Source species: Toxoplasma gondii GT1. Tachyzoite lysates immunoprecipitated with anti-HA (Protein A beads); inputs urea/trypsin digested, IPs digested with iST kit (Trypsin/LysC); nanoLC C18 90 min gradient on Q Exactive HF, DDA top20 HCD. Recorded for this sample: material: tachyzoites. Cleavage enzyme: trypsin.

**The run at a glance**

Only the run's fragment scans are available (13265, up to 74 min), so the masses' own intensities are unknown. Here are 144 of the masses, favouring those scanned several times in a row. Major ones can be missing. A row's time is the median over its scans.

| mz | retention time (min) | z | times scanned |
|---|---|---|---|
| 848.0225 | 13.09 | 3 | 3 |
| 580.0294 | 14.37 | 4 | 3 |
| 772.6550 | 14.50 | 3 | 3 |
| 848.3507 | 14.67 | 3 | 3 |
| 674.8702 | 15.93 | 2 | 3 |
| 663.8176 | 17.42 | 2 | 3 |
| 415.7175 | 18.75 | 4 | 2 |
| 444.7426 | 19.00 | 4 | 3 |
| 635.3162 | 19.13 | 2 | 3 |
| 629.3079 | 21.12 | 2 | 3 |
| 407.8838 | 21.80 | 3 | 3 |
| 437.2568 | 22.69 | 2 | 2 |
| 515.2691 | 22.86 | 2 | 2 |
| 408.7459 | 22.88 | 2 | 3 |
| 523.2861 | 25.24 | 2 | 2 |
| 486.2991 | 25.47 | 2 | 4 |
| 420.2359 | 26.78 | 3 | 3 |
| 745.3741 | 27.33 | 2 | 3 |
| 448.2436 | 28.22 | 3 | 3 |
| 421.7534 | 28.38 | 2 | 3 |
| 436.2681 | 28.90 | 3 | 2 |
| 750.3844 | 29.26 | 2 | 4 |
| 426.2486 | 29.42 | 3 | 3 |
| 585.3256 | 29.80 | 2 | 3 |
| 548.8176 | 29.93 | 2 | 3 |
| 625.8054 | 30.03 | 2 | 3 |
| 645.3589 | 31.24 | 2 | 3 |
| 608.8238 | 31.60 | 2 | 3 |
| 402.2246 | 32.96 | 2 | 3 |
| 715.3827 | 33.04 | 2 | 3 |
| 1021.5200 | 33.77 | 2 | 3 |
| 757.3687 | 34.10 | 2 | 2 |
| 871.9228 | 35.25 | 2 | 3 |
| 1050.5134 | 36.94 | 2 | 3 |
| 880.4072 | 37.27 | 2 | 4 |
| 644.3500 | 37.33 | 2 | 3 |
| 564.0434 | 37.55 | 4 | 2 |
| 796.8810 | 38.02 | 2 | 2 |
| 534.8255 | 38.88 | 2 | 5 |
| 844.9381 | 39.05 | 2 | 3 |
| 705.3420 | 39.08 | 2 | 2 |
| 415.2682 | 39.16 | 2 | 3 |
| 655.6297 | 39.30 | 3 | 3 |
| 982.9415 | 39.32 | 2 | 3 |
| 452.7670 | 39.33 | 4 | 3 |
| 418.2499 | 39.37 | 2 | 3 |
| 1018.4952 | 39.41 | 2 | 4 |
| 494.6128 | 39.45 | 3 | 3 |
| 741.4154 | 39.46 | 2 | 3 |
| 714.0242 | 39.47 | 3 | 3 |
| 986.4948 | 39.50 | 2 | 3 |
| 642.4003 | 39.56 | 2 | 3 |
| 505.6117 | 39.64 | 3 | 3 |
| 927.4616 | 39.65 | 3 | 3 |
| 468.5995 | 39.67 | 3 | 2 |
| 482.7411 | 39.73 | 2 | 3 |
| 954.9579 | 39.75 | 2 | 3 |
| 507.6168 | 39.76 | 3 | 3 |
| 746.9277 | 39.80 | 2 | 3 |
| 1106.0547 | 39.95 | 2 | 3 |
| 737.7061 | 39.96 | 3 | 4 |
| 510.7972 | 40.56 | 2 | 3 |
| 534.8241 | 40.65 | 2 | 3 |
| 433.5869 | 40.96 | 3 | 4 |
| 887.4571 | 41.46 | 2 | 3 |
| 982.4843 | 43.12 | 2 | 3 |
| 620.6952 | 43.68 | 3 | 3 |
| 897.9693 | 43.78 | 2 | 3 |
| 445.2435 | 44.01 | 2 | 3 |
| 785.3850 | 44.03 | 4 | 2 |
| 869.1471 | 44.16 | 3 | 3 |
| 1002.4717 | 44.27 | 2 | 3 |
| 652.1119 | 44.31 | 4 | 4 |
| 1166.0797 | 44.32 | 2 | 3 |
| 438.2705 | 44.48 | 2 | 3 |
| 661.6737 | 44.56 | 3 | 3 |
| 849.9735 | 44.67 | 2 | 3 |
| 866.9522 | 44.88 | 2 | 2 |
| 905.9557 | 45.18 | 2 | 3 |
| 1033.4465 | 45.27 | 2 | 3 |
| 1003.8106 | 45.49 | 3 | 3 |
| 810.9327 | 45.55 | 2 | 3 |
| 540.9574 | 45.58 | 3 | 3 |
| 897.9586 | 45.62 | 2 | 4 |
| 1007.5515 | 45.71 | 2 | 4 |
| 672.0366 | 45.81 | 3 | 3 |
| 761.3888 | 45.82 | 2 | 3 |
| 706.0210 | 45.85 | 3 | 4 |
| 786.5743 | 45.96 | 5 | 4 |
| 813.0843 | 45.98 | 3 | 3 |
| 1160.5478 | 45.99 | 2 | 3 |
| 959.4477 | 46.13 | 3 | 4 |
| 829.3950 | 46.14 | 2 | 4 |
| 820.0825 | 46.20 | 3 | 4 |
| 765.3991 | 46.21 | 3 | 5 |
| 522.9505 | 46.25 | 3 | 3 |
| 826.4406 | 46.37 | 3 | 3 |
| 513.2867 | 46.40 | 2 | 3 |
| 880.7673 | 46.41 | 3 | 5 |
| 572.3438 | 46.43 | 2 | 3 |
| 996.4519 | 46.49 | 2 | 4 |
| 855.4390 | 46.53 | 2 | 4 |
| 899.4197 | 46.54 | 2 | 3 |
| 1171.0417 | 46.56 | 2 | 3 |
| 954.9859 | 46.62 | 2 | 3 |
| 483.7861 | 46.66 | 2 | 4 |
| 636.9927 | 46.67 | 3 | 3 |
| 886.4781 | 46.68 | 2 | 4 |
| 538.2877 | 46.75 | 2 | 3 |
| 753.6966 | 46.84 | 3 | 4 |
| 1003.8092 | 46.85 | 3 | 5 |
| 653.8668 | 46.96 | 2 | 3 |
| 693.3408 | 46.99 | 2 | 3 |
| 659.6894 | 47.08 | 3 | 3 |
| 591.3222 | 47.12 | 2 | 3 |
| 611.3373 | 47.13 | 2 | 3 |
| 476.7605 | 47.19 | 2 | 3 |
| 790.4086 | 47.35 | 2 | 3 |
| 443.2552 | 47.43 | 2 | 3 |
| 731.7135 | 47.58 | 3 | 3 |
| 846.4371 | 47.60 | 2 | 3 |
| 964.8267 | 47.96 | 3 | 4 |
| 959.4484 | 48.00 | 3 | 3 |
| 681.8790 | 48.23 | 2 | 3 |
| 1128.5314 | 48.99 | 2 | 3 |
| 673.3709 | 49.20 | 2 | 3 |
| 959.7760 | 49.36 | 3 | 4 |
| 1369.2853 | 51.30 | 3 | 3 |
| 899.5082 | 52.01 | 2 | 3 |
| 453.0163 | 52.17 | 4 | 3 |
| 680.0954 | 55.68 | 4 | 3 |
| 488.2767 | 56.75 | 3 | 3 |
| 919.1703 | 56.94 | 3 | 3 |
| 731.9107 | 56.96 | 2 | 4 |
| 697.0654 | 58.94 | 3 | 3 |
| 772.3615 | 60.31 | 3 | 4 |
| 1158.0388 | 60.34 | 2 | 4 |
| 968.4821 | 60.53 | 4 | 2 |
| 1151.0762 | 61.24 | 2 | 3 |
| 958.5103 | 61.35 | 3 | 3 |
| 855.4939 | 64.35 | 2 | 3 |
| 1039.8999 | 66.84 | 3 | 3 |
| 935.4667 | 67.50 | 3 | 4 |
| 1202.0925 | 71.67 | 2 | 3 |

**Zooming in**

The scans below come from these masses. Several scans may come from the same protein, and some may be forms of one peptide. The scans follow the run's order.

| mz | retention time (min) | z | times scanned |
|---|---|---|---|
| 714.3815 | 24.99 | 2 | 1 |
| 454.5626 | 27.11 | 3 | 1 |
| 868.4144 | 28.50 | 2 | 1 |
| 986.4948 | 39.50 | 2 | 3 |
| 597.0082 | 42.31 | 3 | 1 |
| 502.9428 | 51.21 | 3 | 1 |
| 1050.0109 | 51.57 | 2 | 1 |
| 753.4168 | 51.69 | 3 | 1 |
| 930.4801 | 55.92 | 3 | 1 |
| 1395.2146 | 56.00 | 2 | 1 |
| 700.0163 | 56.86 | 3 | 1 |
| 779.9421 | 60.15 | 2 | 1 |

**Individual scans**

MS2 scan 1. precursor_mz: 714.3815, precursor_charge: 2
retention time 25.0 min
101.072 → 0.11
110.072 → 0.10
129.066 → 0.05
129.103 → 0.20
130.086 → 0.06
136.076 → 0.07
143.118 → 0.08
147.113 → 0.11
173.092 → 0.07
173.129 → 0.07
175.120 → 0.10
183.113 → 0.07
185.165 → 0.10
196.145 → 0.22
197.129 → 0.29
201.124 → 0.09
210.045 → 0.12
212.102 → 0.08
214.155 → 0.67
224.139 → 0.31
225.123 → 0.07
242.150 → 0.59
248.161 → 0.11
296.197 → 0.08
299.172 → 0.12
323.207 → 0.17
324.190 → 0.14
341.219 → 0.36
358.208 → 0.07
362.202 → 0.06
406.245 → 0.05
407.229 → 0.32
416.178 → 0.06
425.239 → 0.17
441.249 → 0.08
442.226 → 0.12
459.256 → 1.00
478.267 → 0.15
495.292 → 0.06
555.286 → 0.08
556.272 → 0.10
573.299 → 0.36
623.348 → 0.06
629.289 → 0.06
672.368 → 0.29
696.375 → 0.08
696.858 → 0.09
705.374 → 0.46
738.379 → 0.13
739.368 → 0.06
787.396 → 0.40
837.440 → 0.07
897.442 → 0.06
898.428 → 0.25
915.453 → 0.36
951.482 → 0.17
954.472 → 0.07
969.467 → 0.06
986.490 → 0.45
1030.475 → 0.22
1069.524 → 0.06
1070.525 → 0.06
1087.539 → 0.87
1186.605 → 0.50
Match: QLVTAQDVNPNTK
Confidence: 0.99
Marked peaks: [(459.256, "y4"), (1087.539, "y10"), (214.155, "a2"), (242.150, "b2"), (1186.605, "y11"), (705.374, "precursor-H2O++"), (986.490, "y9"), (787.396, "y7"), (341.219, "b3"), (573.299, "y5"), (915.453, "y8"), (224.139, "b2-H2O"), (672.368, "y6"), (898.428, "y8-NH3"), (129.103, "y1-H2O"), (323.207, "b3-H2O"), (425.239, "b4-NH3"), (951.482, "b9-H2O"), (324.190, "b3-NH3"), (738.379, "b7-H2O"), (442.226, "y4-NH3"), (101.072, "a1"), (248.161, "y2"), (147.113, "y1"), (556.272, "y5-NH3"), (201.124, "internal-VT"), (441.249, "y4-H2O"), (212.102, "internal-NP"), (555.286, "y5-H2O"), (173.092, "internal-TA"), (173.129, "internal-VT-CO"), (225.123, "b2-NH3"), (837.440, "b8-H2O"), (183.113, "internal-VT-H2O"), (1070.525, "y10-H2O iso1"), (1069.524, "y10-H2O"), (495.292, "b5-H2O"), (969.467, "y9-NH3"), (416.178, "internal-TAQD"), (897.442, "y8-H2O"), (623.348, "b6-H2O"), (362.202, "y3"), (739.368, "b7-NH3"), (130.086, "y1-NH3")]

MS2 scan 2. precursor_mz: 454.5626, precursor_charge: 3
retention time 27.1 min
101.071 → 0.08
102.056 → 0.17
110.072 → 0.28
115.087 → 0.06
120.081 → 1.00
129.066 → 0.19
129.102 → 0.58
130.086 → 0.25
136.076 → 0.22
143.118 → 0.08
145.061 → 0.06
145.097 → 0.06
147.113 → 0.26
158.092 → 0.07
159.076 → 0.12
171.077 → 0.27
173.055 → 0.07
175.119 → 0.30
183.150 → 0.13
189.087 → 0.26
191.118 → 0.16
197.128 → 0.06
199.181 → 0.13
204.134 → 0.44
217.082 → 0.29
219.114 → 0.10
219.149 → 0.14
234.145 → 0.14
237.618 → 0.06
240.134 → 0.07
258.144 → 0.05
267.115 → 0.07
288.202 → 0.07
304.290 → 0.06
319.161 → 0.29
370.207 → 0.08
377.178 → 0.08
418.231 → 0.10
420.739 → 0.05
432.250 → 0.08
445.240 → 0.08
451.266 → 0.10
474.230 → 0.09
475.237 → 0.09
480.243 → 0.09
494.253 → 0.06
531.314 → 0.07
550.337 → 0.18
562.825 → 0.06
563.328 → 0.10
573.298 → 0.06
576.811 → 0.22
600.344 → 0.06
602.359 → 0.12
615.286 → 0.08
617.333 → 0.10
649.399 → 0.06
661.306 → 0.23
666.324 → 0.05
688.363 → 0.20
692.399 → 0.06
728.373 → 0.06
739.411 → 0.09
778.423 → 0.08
Match: TDTGTFHALVN(deam)GK
Confidence: 0.99
Marked peaks: [(120.081, "Imm-F"), (129.102, "y1-H2O"), (204.134, "y2"), (217.082, "b2"), (319.161, "y3"), (110.072, "Imm-H"), (189.087, "a2"), (147.113, "y1"), (130.086, "y1-NH3"), (418.231, "y4"), (739.411, "y7"), (370.207, "y7++"), (531.314, "y5"), (573.298, "y11++")]

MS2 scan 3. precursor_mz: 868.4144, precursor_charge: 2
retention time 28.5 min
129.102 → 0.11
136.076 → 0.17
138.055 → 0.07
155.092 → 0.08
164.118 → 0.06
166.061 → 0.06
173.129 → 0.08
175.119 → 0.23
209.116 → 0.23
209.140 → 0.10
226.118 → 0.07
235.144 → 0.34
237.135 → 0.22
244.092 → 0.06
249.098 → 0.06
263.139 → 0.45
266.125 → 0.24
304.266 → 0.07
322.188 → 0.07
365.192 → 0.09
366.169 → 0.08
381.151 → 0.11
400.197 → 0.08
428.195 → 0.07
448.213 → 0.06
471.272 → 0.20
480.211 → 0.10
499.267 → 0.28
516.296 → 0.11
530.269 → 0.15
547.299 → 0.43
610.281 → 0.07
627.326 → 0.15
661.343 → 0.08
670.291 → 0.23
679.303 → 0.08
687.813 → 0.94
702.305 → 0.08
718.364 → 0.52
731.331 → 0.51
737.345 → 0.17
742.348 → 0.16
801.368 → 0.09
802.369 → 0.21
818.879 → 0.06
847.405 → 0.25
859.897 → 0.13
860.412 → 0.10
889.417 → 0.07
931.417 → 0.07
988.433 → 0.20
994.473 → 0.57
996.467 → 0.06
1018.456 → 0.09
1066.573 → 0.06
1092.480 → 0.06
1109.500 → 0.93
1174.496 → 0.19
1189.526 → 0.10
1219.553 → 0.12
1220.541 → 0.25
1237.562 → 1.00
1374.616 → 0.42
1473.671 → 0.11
Match: VYVHQDFEGNPQFR
Confidence: 0.99
Marked peaks: [(1237.562, "y10"), (687.813, "y11++"), (1109.500, "y9"), (994.473, "y8"), (718.364, "y6"), (263.139, "b2"), (547.299, "y4"), (1374.616, "y11"), (235.144, "a2"), (499.267, "b4"), (847.405, "y7"), (1220.541, "y10-NH3"), (266.125, "internal-HQ"), (175.119, "y1"), (237.135, "internal-VH"), (471.272, "a4"), (136.076, "Imm-Y"), (737.345, "y12++"), (742.348, "b6"), (627.326, "b5"), (530.269, "y4-NH3"), (859.897, "precursor-NH3++"), (1219.553, "y10-H2O"), (381.151, "internal-HQD"), (1189.526, "b10"), (209.140, "internal-VH-CO"), (1018.456, "b8"), (365.192, "internal-VHQ"), (400.197, "internal-YVH"), (679.303, "y11-NH3++"), (661.343, "y5"), (226.118, "internal-PQ"), (322.188, "y2"), (610.281, "y10-H2O++"), (889.417, "b7"), (1092.480, "y9-NH3"), (244.092, "internal-QD"), (818.879, "y13++")]

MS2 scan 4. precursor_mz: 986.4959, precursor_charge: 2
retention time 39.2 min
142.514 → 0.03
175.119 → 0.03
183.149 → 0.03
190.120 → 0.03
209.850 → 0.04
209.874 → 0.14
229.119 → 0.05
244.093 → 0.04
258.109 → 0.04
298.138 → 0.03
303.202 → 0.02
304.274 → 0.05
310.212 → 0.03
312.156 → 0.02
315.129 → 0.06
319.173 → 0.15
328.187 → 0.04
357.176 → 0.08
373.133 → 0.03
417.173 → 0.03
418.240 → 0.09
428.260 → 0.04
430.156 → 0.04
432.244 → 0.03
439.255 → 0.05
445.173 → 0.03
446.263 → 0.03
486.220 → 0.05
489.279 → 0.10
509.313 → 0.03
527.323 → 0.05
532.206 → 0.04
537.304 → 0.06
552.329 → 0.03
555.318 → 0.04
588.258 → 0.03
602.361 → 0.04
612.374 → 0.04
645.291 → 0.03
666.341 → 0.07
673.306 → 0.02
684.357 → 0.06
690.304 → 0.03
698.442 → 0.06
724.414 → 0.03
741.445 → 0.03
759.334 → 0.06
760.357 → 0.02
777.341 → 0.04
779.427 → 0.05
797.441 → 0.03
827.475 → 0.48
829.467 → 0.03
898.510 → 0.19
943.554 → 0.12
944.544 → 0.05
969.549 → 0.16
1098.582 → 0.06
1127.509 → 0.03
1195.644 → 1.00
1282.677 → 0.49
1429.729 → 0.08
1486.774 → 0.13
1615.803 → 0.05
Match: LDQEGFSPEAAPQLAVGSR
Confidence: 0.99
Marked peaks: [(1195.644, "y12"), (1282.677, "y13"), (827.475, "y8"), (898.510, "y9"), (969.549, "y10"), (319.173, "y3"), (1486.774, "y15"), (489.279, "y5"), (418.240, "y4"), (357.176, "b3"), (1429.729, "y14"), (1098.582, "y11"), (759.334, "b7-H2O"), (315.129, "internal-QEG"), (486.220, "b4"), (1615.803, "y16"), (229.119, "b2"), (244.093, "internal-DQ"), (602.361, "y6"), (258.109, "internal-QE"), (777.341, "b7"), (430.156, "internal-DQEG"), (690.304, "b6"), (1127.509, "b11-H2O"), (373.133, "internal-DQE"), (298.138, "internal-PEA"), (175.119, "y1")]

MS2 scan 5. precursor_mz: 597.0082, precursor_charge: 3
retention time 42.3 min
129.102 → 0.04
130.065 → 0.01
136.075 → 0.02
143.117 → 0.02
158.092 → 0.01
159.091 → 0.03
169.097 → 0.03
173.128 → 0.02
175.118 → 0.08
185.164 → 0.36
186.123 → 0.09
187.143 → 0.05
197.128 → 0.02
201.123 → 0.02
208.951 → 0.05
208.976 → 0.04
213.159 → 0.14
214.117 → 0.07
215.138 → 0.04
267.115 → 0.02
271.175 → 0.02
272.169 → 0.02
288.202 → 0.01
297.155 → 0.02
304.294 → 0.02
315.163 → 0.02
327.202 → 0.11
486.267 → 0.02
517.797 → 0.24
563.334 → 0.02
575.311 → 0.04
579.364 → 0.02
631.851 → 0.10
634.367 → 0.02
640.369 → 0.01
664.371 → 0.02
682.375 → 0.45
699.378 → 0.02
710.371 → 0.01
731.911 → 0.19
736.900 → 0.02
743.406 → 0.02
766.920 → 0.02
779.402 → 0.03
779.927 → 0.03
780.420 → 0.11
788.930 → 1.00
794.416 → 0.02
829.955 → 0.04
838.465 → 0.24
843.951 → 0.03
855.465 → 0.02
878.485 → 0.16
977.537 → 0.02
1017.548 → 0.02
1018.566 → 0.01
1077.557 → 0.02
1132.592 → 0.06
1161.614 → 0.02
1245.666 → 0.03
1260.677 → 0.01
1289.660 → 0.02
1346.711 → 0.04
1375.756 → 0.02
Match: IVNVTIDRPFAFQIR
Confidence: 0.99
Marked peaks: [(788.930, "y13++"), (682.375, "y11++"), (185.164, "a2"), (517.797, "y8++"), (838.465, "y14++"), (731.911, "y12++"), (878.485, "y7"), (213.159, "b2"), (327.202, "b3"), (780.420, "y13-NH3++"), (631.851, "y10++"), (186.123, "internal-VN-CO"), (175.118, "y1"), (214.117, "internal-VN"), (1132.592, "y9-NH3"), (187.143, "internal-TI-CO"), (215.138, "internal-TI"), (575.311, "y9++"), (829.955, "y14-NH3++"), (1346.711, "y11-NH3"), (779.927, "y13-H2O++"), (1245.666, "y10-NH3"), (297.155, "internal-NVT-H2O"), (563.334, "y4"), (271.175, "y2-NH3"), (173.128, "internal-VT-CO"), (197.128, "internal-TI-H2O"), (486.267, "internal-TIDR"), (201.123, "internal-VT"), (315.163, "internal-NVT"), (634.367, "y5"), (288.202, "y2"), (158.092, "y1-NH3")]

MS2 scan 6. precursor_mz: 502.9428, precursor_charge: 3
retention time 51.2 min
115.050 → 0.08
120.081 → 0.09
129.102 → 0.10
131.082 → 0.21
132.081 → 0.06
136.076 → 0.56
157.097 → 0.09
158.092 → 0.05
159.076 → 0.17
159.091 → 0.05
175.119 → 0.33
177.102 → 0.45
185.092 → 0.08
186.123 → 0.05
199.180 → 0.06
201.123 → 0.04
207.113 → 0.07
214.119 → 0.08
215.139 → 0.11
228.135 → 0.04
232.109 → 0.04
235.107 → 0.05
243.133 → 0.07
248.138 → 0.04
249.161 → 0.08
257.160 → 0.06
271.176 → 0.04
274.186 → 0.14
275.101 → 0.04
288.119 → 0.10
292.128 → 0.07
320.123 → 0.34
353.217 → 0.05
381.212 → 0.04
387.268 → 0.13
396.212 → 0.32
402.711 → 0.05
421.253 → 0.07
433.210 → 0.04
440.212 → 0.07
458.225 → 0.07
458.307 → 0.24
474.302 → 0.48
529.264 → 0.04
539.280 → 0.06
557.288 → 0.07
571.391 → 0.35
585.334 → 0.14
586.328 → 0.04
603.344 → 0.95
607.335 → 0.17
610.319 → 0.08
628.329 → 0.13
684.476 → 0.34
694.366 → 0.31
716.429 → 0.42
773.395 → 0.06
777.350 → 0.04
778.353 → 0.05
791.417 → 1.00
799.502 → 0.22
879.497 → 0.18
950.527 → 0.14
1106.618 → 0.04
Match: SAELGVAYIESLVR
Confidence: 0.99
Marked peaks: [(603.344, "y5"), (136.076, "Imm-Y"), (474.302, "y4"), (716.429, "y6"), (175.119, "y1"), (131.082, "a2"), (879.497, "y7"), (159.076, "b2"), (274.186, "y2"), (585.334, "y5-H2O"), (950.527, "y8"), (628.329, "b7"), (387.268, "y3"), (215.139, "internal-EL-CO"), (288.119, "b3"), (129.102, "internal-GV-CO"), (157.097, "internal-GV"), (610.319, "b7-H2O"), (207.113, "internal-AY-CO"), (557.288, "b6"), (458.225, "b5"), (440.212, "b5-H2O"), (243.133, "internal-EL"), (257.160, "y2-NH3"), (539.280, "b6-H2O"), (235.107, "internal-AY"), (158.092, "y1-NH3"), (1106.618, "y10"), (228.135, "internal-GVA"), (201.123, "internal-SL")]

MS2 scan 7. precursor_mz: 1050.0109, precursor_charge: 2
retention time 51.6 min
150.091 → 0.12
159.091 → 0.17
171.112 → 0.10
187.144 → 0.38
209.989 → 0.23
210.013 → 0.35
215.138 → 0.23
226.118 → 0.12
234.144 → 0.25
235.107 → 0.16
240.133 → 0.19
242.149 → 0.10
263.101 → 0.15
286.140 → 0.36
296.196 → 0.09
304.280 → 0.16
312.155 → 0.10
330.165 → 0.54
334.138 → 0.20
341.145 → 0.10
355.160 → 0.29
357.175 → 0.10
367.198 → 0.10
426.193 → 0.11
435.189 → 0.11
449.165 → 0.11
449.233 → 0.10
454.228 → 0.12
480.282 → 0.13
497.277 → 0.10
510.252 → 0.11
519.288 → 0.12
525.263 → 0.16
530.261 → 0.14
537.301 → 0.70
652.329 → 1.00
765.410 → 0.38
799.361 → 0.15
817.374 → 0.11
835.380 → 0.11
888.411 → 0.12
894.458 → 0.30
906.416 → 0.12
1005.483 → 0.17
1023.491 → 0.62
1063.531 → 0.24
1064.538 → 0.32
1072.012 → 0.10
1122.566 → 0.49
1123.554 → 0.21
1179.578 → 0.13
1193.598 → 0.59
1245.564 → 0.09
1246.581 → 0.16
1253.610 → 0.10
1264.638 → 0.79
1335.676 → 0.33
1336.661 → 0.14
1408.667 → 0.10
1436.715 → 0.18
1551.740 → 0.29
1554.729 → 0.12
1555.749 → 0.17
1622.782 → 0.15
Match: TLDFADTAAAVEEIN(deam)GFVSK
Confidence: 0.99
Marked peaks: [(652.329, "y6"), (1264.638, "y12"), (537.301, "y5"), (1023.491, "y9"), (1193.598, "y11"), (330.165, "b3"), (1122.566, "y10"), (187.144, "a2"), (765.410, "y7"), (286.140, "internal-IN(deam)G"), (1335.676, "y13"), (894.458, "y8"), (1551.740, "y15"), (234.144, "y2"), (215.138, "b2"), (334.138, "internal-DFA"), (1436.715, "y14"), (1005.483, "y9-H2O"), (235.107, "internal-DF-CO"), (1622.782, "y16"), (263.101, "internal-DF"), (530.261, "b5-H2O"), (480.282, "y4"), (519.288, "y5-H2O"), (888.411, "b9-H2O"), (906.416, "b9"), (817.374, "b8-H2O"), (449.165, "internal-DFAD"), (435.189, "internal-FADT"), (835.380, "b8"), (242.149, "internal-AAV"), (171.112, "internal-AV"), (312.155, "b3-H2O")]

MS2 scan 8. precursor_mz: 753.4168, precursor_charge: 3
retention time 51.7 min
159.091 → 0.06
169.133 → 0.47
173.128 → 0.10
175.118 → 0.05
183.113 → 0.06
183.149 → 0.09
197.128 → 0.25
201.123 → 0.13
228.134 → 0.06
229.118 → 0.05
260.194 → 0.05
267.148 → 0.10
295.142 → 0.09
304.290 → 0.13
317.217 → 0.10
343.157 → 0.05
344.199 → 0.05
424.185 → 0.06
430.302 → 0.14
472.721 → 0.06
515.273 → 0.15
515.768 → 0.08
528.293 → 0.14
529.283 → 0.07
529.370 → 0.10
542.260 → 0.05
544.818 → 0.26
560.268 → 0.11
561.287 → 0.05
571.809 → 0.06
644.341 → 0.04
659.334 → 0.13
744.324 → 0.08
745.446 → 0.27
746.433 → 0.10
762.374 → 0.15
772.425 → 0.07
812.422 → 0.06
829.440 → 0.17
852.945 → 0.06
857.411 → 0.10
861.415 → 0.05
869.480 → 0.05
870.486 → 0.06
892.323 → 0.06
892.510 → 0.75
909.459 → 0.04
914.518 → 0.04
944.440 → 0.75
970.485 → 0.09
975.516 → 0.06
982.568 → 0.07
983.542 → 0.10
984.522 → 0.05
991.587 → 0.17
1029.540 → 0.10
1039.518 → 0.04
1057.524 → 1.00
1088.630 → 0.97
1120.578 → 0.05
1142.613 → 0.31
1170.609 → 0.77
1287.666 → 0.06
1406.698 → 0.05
Match: LSSAANREDLIPVFSEVLGIK
Confidence: 0.99
Marked peaks: [(1057.524, "b10"), (1088.630, "y10"), (1170.609, "b11"), (892.510, "y8"), (944.440, "b9"), (169.133, "internal-PV-CO"), (1142.613, "a11"), (745.446, "y7"), (544.818, "y10++"), (197.128, "internal-PV"), (991.587, "y9"), (430.302, "y4"), (659.334, "internal-PVFSEV"), (201.123, "b2"), (560.268, "internal-PVFSE"), (173.128, "a2"), (317.217, "y3"), (529.370, "y5"), (183.113, "b2-H2O"), (472.721, "b9++"), (260.194, "y2"), (344.199, "internal-PVF"), (229.118, "internal-DL"), (1039.518, "b10-H2O")]

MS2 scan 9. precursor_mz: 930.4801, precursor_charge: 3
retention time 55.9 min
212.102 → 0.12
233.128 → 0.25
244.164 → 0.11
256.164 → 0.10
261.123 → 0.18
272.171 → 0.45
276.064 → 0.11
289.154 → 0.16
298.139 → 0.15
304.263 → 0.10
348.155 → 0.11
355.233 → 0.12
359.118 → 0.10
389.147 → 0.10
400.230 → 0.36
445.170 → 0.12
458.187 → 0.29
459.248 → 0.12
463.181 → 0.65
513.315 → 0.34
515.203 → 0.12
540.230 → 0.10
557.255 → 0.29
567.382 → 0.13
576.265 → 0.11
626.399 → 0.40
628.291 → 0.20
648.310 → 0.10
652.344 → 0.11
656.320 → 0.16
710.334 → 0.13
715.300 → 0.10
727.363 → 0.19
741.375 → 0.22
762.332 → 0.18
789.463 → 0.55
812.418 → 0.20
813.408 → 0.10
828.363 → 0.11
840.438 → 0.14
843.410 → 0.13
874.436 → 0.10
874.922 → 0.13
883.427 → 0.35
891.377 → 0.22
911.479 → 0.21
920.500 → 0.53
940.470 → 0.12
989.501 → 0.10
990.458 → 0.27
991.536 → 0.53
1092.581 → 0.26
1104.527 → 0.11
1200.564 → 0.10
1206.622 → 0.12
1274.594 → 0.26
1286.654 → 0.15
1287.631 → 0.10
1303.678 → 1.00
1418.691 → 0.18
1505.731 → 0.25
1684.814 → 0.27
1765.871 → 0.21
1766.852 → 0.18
Match: VDENVVAIALPYSDPNTAMYIIQPR
Confidence: 0.99
Marked peaks: [(1303.678, "y11"), (463.181, "internal-PYSD"), (789.463, "y6"), (991.536, "y8"), (920.500, "y7"), (272.171, "y2"), (626.399, "y5"), (400.230, "y3"), (883.427, "y15++"), (513.315, "y4"), (557.255, "b5"), (458.187, "b4"), (1092.581, "y9"), (233.128, "internal-PY-CO"), (1505.731, "y13"), (911.479, "b9"), (1765.871, "y15"), (727.363, "b7"), (261.123, "internal-PY"), (1418.691, "y12"), (656.320, "b6"), (1286.654, "y11-NH3"), (840.438, "b8"), (710.334, "b7-NH3"), (874.922, "y15-NH3++"), (1206.622, "y10"), (355.233, "internal-IIQ"), (212.102, "internal-PN"), (348.155, "internal-PYS"), (652.344, "y11++"), (540.230, "b5-NH3"), (256.164, "internal-AIA"), (874.436, "y15-H2O++"), (359.118, "internal-DEN")]

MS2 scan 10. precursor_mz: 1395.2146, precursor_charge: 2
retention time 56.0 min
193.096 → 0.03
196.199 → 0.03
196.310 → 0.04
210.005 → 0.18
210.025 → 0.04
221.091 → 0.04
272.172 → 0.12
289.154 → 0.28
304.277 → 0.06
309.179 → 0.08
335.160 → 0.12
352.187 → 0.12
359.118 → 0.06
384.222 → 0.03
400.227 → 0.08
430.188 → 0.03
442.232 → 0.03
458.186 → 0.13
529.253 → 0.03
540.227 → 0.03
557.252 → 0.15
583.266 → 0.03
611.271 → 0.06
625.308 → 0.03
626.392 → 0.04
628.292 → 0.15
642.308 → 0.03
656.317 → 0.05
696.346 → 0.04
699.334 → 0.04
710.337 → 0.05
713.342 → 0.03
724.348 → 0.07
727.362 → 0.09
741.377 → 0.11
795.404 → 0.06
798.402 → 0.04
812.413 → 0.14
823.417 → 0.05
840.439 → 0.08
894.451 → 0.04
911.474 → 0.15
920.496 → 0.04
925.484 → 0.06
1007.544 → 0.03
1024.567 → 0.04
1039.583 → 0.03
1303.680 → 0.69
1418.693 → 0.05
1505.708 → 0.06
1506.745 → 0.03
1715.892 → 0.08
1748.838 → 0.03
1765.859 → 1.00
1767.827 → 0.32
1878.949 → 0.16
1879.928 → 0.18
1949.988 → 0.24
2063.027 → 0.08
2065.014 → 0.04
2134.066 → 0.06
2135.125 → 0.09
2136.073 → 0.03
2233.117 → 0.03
Same neutral mass as scan 9, at another charge and at about the same time. Recurring here: that scan's y2, y3, y5, y7, y11, y12, y13 and y15.
Match: VDENVVAIALPYSDPNTAMYIIQPR
Confidence: 0.99
Marked peaks: [(1765.859, "y15"), (1303.680, "y11"), (1949.988, "y17"), (1878.949, "y16"), (557.252, "b5"), (911.474, "b9"), (458.186, "b4"), (272.172, "y2"), (727.362, "b7"), (400.227, "y3"), (2063.027, "y18"), (840.439, "b8"), (359.118, "internal-DEN"), (1505.708, "y13"), (2134.066, "y19"), (710.337, "b7-NH3"), (656.317, "b6"), (823.417, "b8-NH3"), (1418.693, "y12"), (1024.567, "b10"), (894.451, "b9-NH3"), (626.392, "y5"), (920.496, "y7"), (384.222, "internal-NVVA"), (2233.117, "y20"), (540.227, "b5-NH3"), (1007.544, "b10-NH3"), (430.188, "a4"), (1748.838, "y15-NH3")]

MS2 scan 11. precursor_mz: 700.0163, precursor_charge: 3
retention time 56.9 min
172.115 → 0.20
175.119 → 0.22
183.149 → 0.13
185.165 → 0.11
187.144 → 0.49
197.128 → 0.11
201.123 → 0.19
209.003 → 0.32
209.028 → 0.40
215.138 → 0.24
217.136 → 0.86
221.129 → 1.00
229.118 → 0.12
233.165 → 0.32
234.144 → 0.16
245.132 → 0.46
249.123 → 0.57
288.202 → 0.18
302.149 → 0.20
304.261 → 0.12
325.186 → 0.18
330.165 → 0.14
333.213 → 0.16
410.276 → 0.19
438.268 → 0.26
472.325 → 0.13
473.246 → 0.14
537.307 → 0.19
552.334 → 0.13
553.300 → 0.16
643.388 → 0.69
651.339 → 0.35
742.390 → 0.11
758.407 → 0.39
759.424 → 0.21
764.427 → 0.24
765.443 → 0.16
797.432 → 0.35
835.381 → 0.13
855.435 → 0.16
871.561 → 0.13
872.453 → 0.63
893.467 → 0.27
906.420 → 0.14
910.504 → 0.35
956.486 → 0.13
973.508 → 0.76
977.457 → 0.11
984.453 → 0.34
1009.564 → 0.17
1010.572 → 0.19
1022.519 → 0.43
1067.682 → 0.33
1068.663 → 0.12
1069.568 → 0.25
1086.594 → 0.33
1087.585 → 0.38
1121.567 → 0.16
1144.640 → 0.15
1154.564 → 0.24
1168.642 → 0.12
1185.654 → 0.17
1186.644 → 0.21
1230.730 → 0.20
Relative to scan 7, this peptide measures about 0.98 Da lighter. The peaks in common include scan 7's b2, b3, b8, b9, y2 and y5. Shifted by that mass: scan 7's y6 to 651.339, y7 to 764.427, y8 to 893.467, y9 to 1022.519, y10 to 1121.567.
Match: TLDFADTAAAVEEINGFVSK
Confidence: 0.99
Marked peaks: [(187.144, "a2"), (1022.519, "y9"), (651.339, "y6"), (893.467, "y8"), (764.427, "y7"), (215.138, "b2"), (537.307, "y5"), (234.144, "y2"), (333.213, "y3"), (1121.567, "y10"), (330.165, "b3"), (906.420, "b9"), (835.381, "b8"), (977.457, "b10"), (197.128, "b2-H2O")]
Likely co-fragmented peptide: MLLDPLGGIVLTNDGNAILR (3+, m/z 699.06): y1 175.119, b2 245.132, y2 288.202, y4 472.325, y6 643.388, y8 872.453, b9 910.504, y9 973.508, y10 1086.594, y11 1185.654

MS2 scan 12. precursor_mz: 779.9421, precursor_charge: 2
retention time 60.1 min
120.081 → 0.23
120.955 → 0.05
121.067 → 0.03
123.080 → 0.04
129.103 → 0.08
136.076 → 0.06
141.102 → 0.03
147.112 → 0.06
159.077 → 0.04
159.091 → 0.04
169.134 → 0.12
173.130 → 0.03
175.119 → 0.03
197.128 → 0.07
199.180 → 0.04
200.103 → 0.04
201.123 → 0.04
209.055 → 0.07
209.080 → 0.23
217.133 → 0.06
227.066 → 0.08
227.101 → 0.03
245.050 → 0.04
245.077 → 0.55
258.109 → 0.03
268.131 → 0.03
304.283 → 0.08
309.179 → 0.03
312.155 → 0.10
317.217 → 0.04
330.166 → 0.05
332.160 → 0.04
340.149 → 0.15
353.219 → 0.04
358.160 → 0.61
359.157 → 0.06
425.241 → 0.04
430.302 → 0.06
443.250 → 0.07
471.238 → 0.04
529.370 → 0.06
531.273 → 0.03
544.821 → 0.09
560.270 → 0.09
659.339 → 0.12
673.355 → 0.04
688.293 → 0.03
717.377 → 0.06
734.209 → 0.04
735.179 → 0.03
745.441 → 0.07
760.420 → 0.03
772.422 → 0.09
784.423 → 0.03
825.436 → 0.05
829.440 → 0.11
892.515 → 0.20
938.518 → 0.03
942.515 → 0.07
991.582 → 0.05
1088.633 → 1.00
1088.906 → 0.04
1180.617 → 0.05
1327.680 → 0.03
Compared with scan 8, the neutral mass is about 699.36 Da lighter. Recurring here: that scan's y3, y4, y5, y7, y8, y9, y10 and y10++. Moved by the same mass: scan 8's b9 to 245.077 (b2 here), b10 to 358.160 (b3 here).
Match: EDLIPVFSEVLGIK
Confidence: 0.99
Marked peaks: [(1088.633, "y10"), (358.160, "b3"), (245.077, "b2"), (120.081, "Imm-F"), (892.515, "y8"), (340.149, "b3-H2O"), (169.134, "internal-PV-CO"), (659.339, "internal-PVFSEV"), (560.270, "internal-PVFSE"), (544.821, "y10++"), (227.066, "b2-H2O"), (129.103, "y1-H2O"), (197.128, "internal-PV"), (745.441, "y7"), (430.302, "y4"), (147.112, "y1"), (529.370, "y5"), (330.166, "a3"), (991.582, "y9"), (317.217, "y3")]

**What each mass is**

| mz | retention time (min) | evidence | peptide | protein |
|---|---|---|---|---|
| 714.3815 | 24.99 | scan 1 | QLVTAQDVNPNTK | Serpin (Serine proteinase inhibitor) superfamily protein (S7V152) |
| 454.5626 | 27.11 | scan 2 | TDTGTFHALVN(deam)GK | Serpin (Serine proteinase inhibitor) superfamily protein (S7V152) |
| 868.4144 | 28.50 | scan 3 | VYVHQDFEGNPQFR | Serpin (Serine proteinase inhibitor) superfamily protein (S7V152) |
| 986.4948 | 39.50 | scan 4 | LDQEGFSPEAAPQLAVGSR | Serpin (Serine proteinase inhibitor) superfamily protein (S7V152) |
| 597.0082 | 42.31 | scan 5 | IVNVTIDRPFAFQIR | Serpin (Serine proteinase inhibitor) superfamily protein (S7V152) |
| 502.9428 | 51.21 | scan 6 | SAELGVAYIESLVR | Serpin (Serine proteinase inhibitor) superfamily protein (S7V152) |
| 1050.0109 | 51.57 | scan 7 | TLDFADTAAAVEEIN(deam)GFVSK | Serpin (Serine proteinase inhibitor) superfamily protein (S7V152) |
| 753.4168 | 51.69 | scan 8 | LSSAANREDLIPVFSEVLGIK | Serpin (Serine proteinase inhibitor) superfamily protein (S7V152) |
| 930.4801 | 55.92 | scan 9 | VDENVVAIALPYSDPNTAMYIIQPR | Serpin (Serine proteinase inhibitor) superfamily protein (S7V152) |
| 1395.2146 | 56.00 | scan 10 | VDENVVAIALPYSDPNTAMYIIQPR | Serpin (Serine proteinase inhibitor) superfamily protein (S7V152) |
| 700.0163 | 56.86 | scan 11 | TLDFADTAAAVEEINGFVSK | Serpin (Serine proteinase inhibitor) superfamily protein (S7V152) |
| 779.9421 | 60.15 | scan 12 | EDLIPVFSEVLGIK | Serpin (Serine proteinase inhibitor) superfamily protein (S7V152) |

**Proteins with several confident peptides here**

- Scans 1, 2, 3, 4, 5, 6, 7, 8, 9, 10, 11 and 12: 10 peptides of Serpin (Serine proteinase inhibitor) superfamily protein (TGGT1_246130, S7V152). These scans cover residues 91-123, 141-160, 168-180, 202-214, 236-260, 274-287, 312-332 and 390-404 of its 432 residues.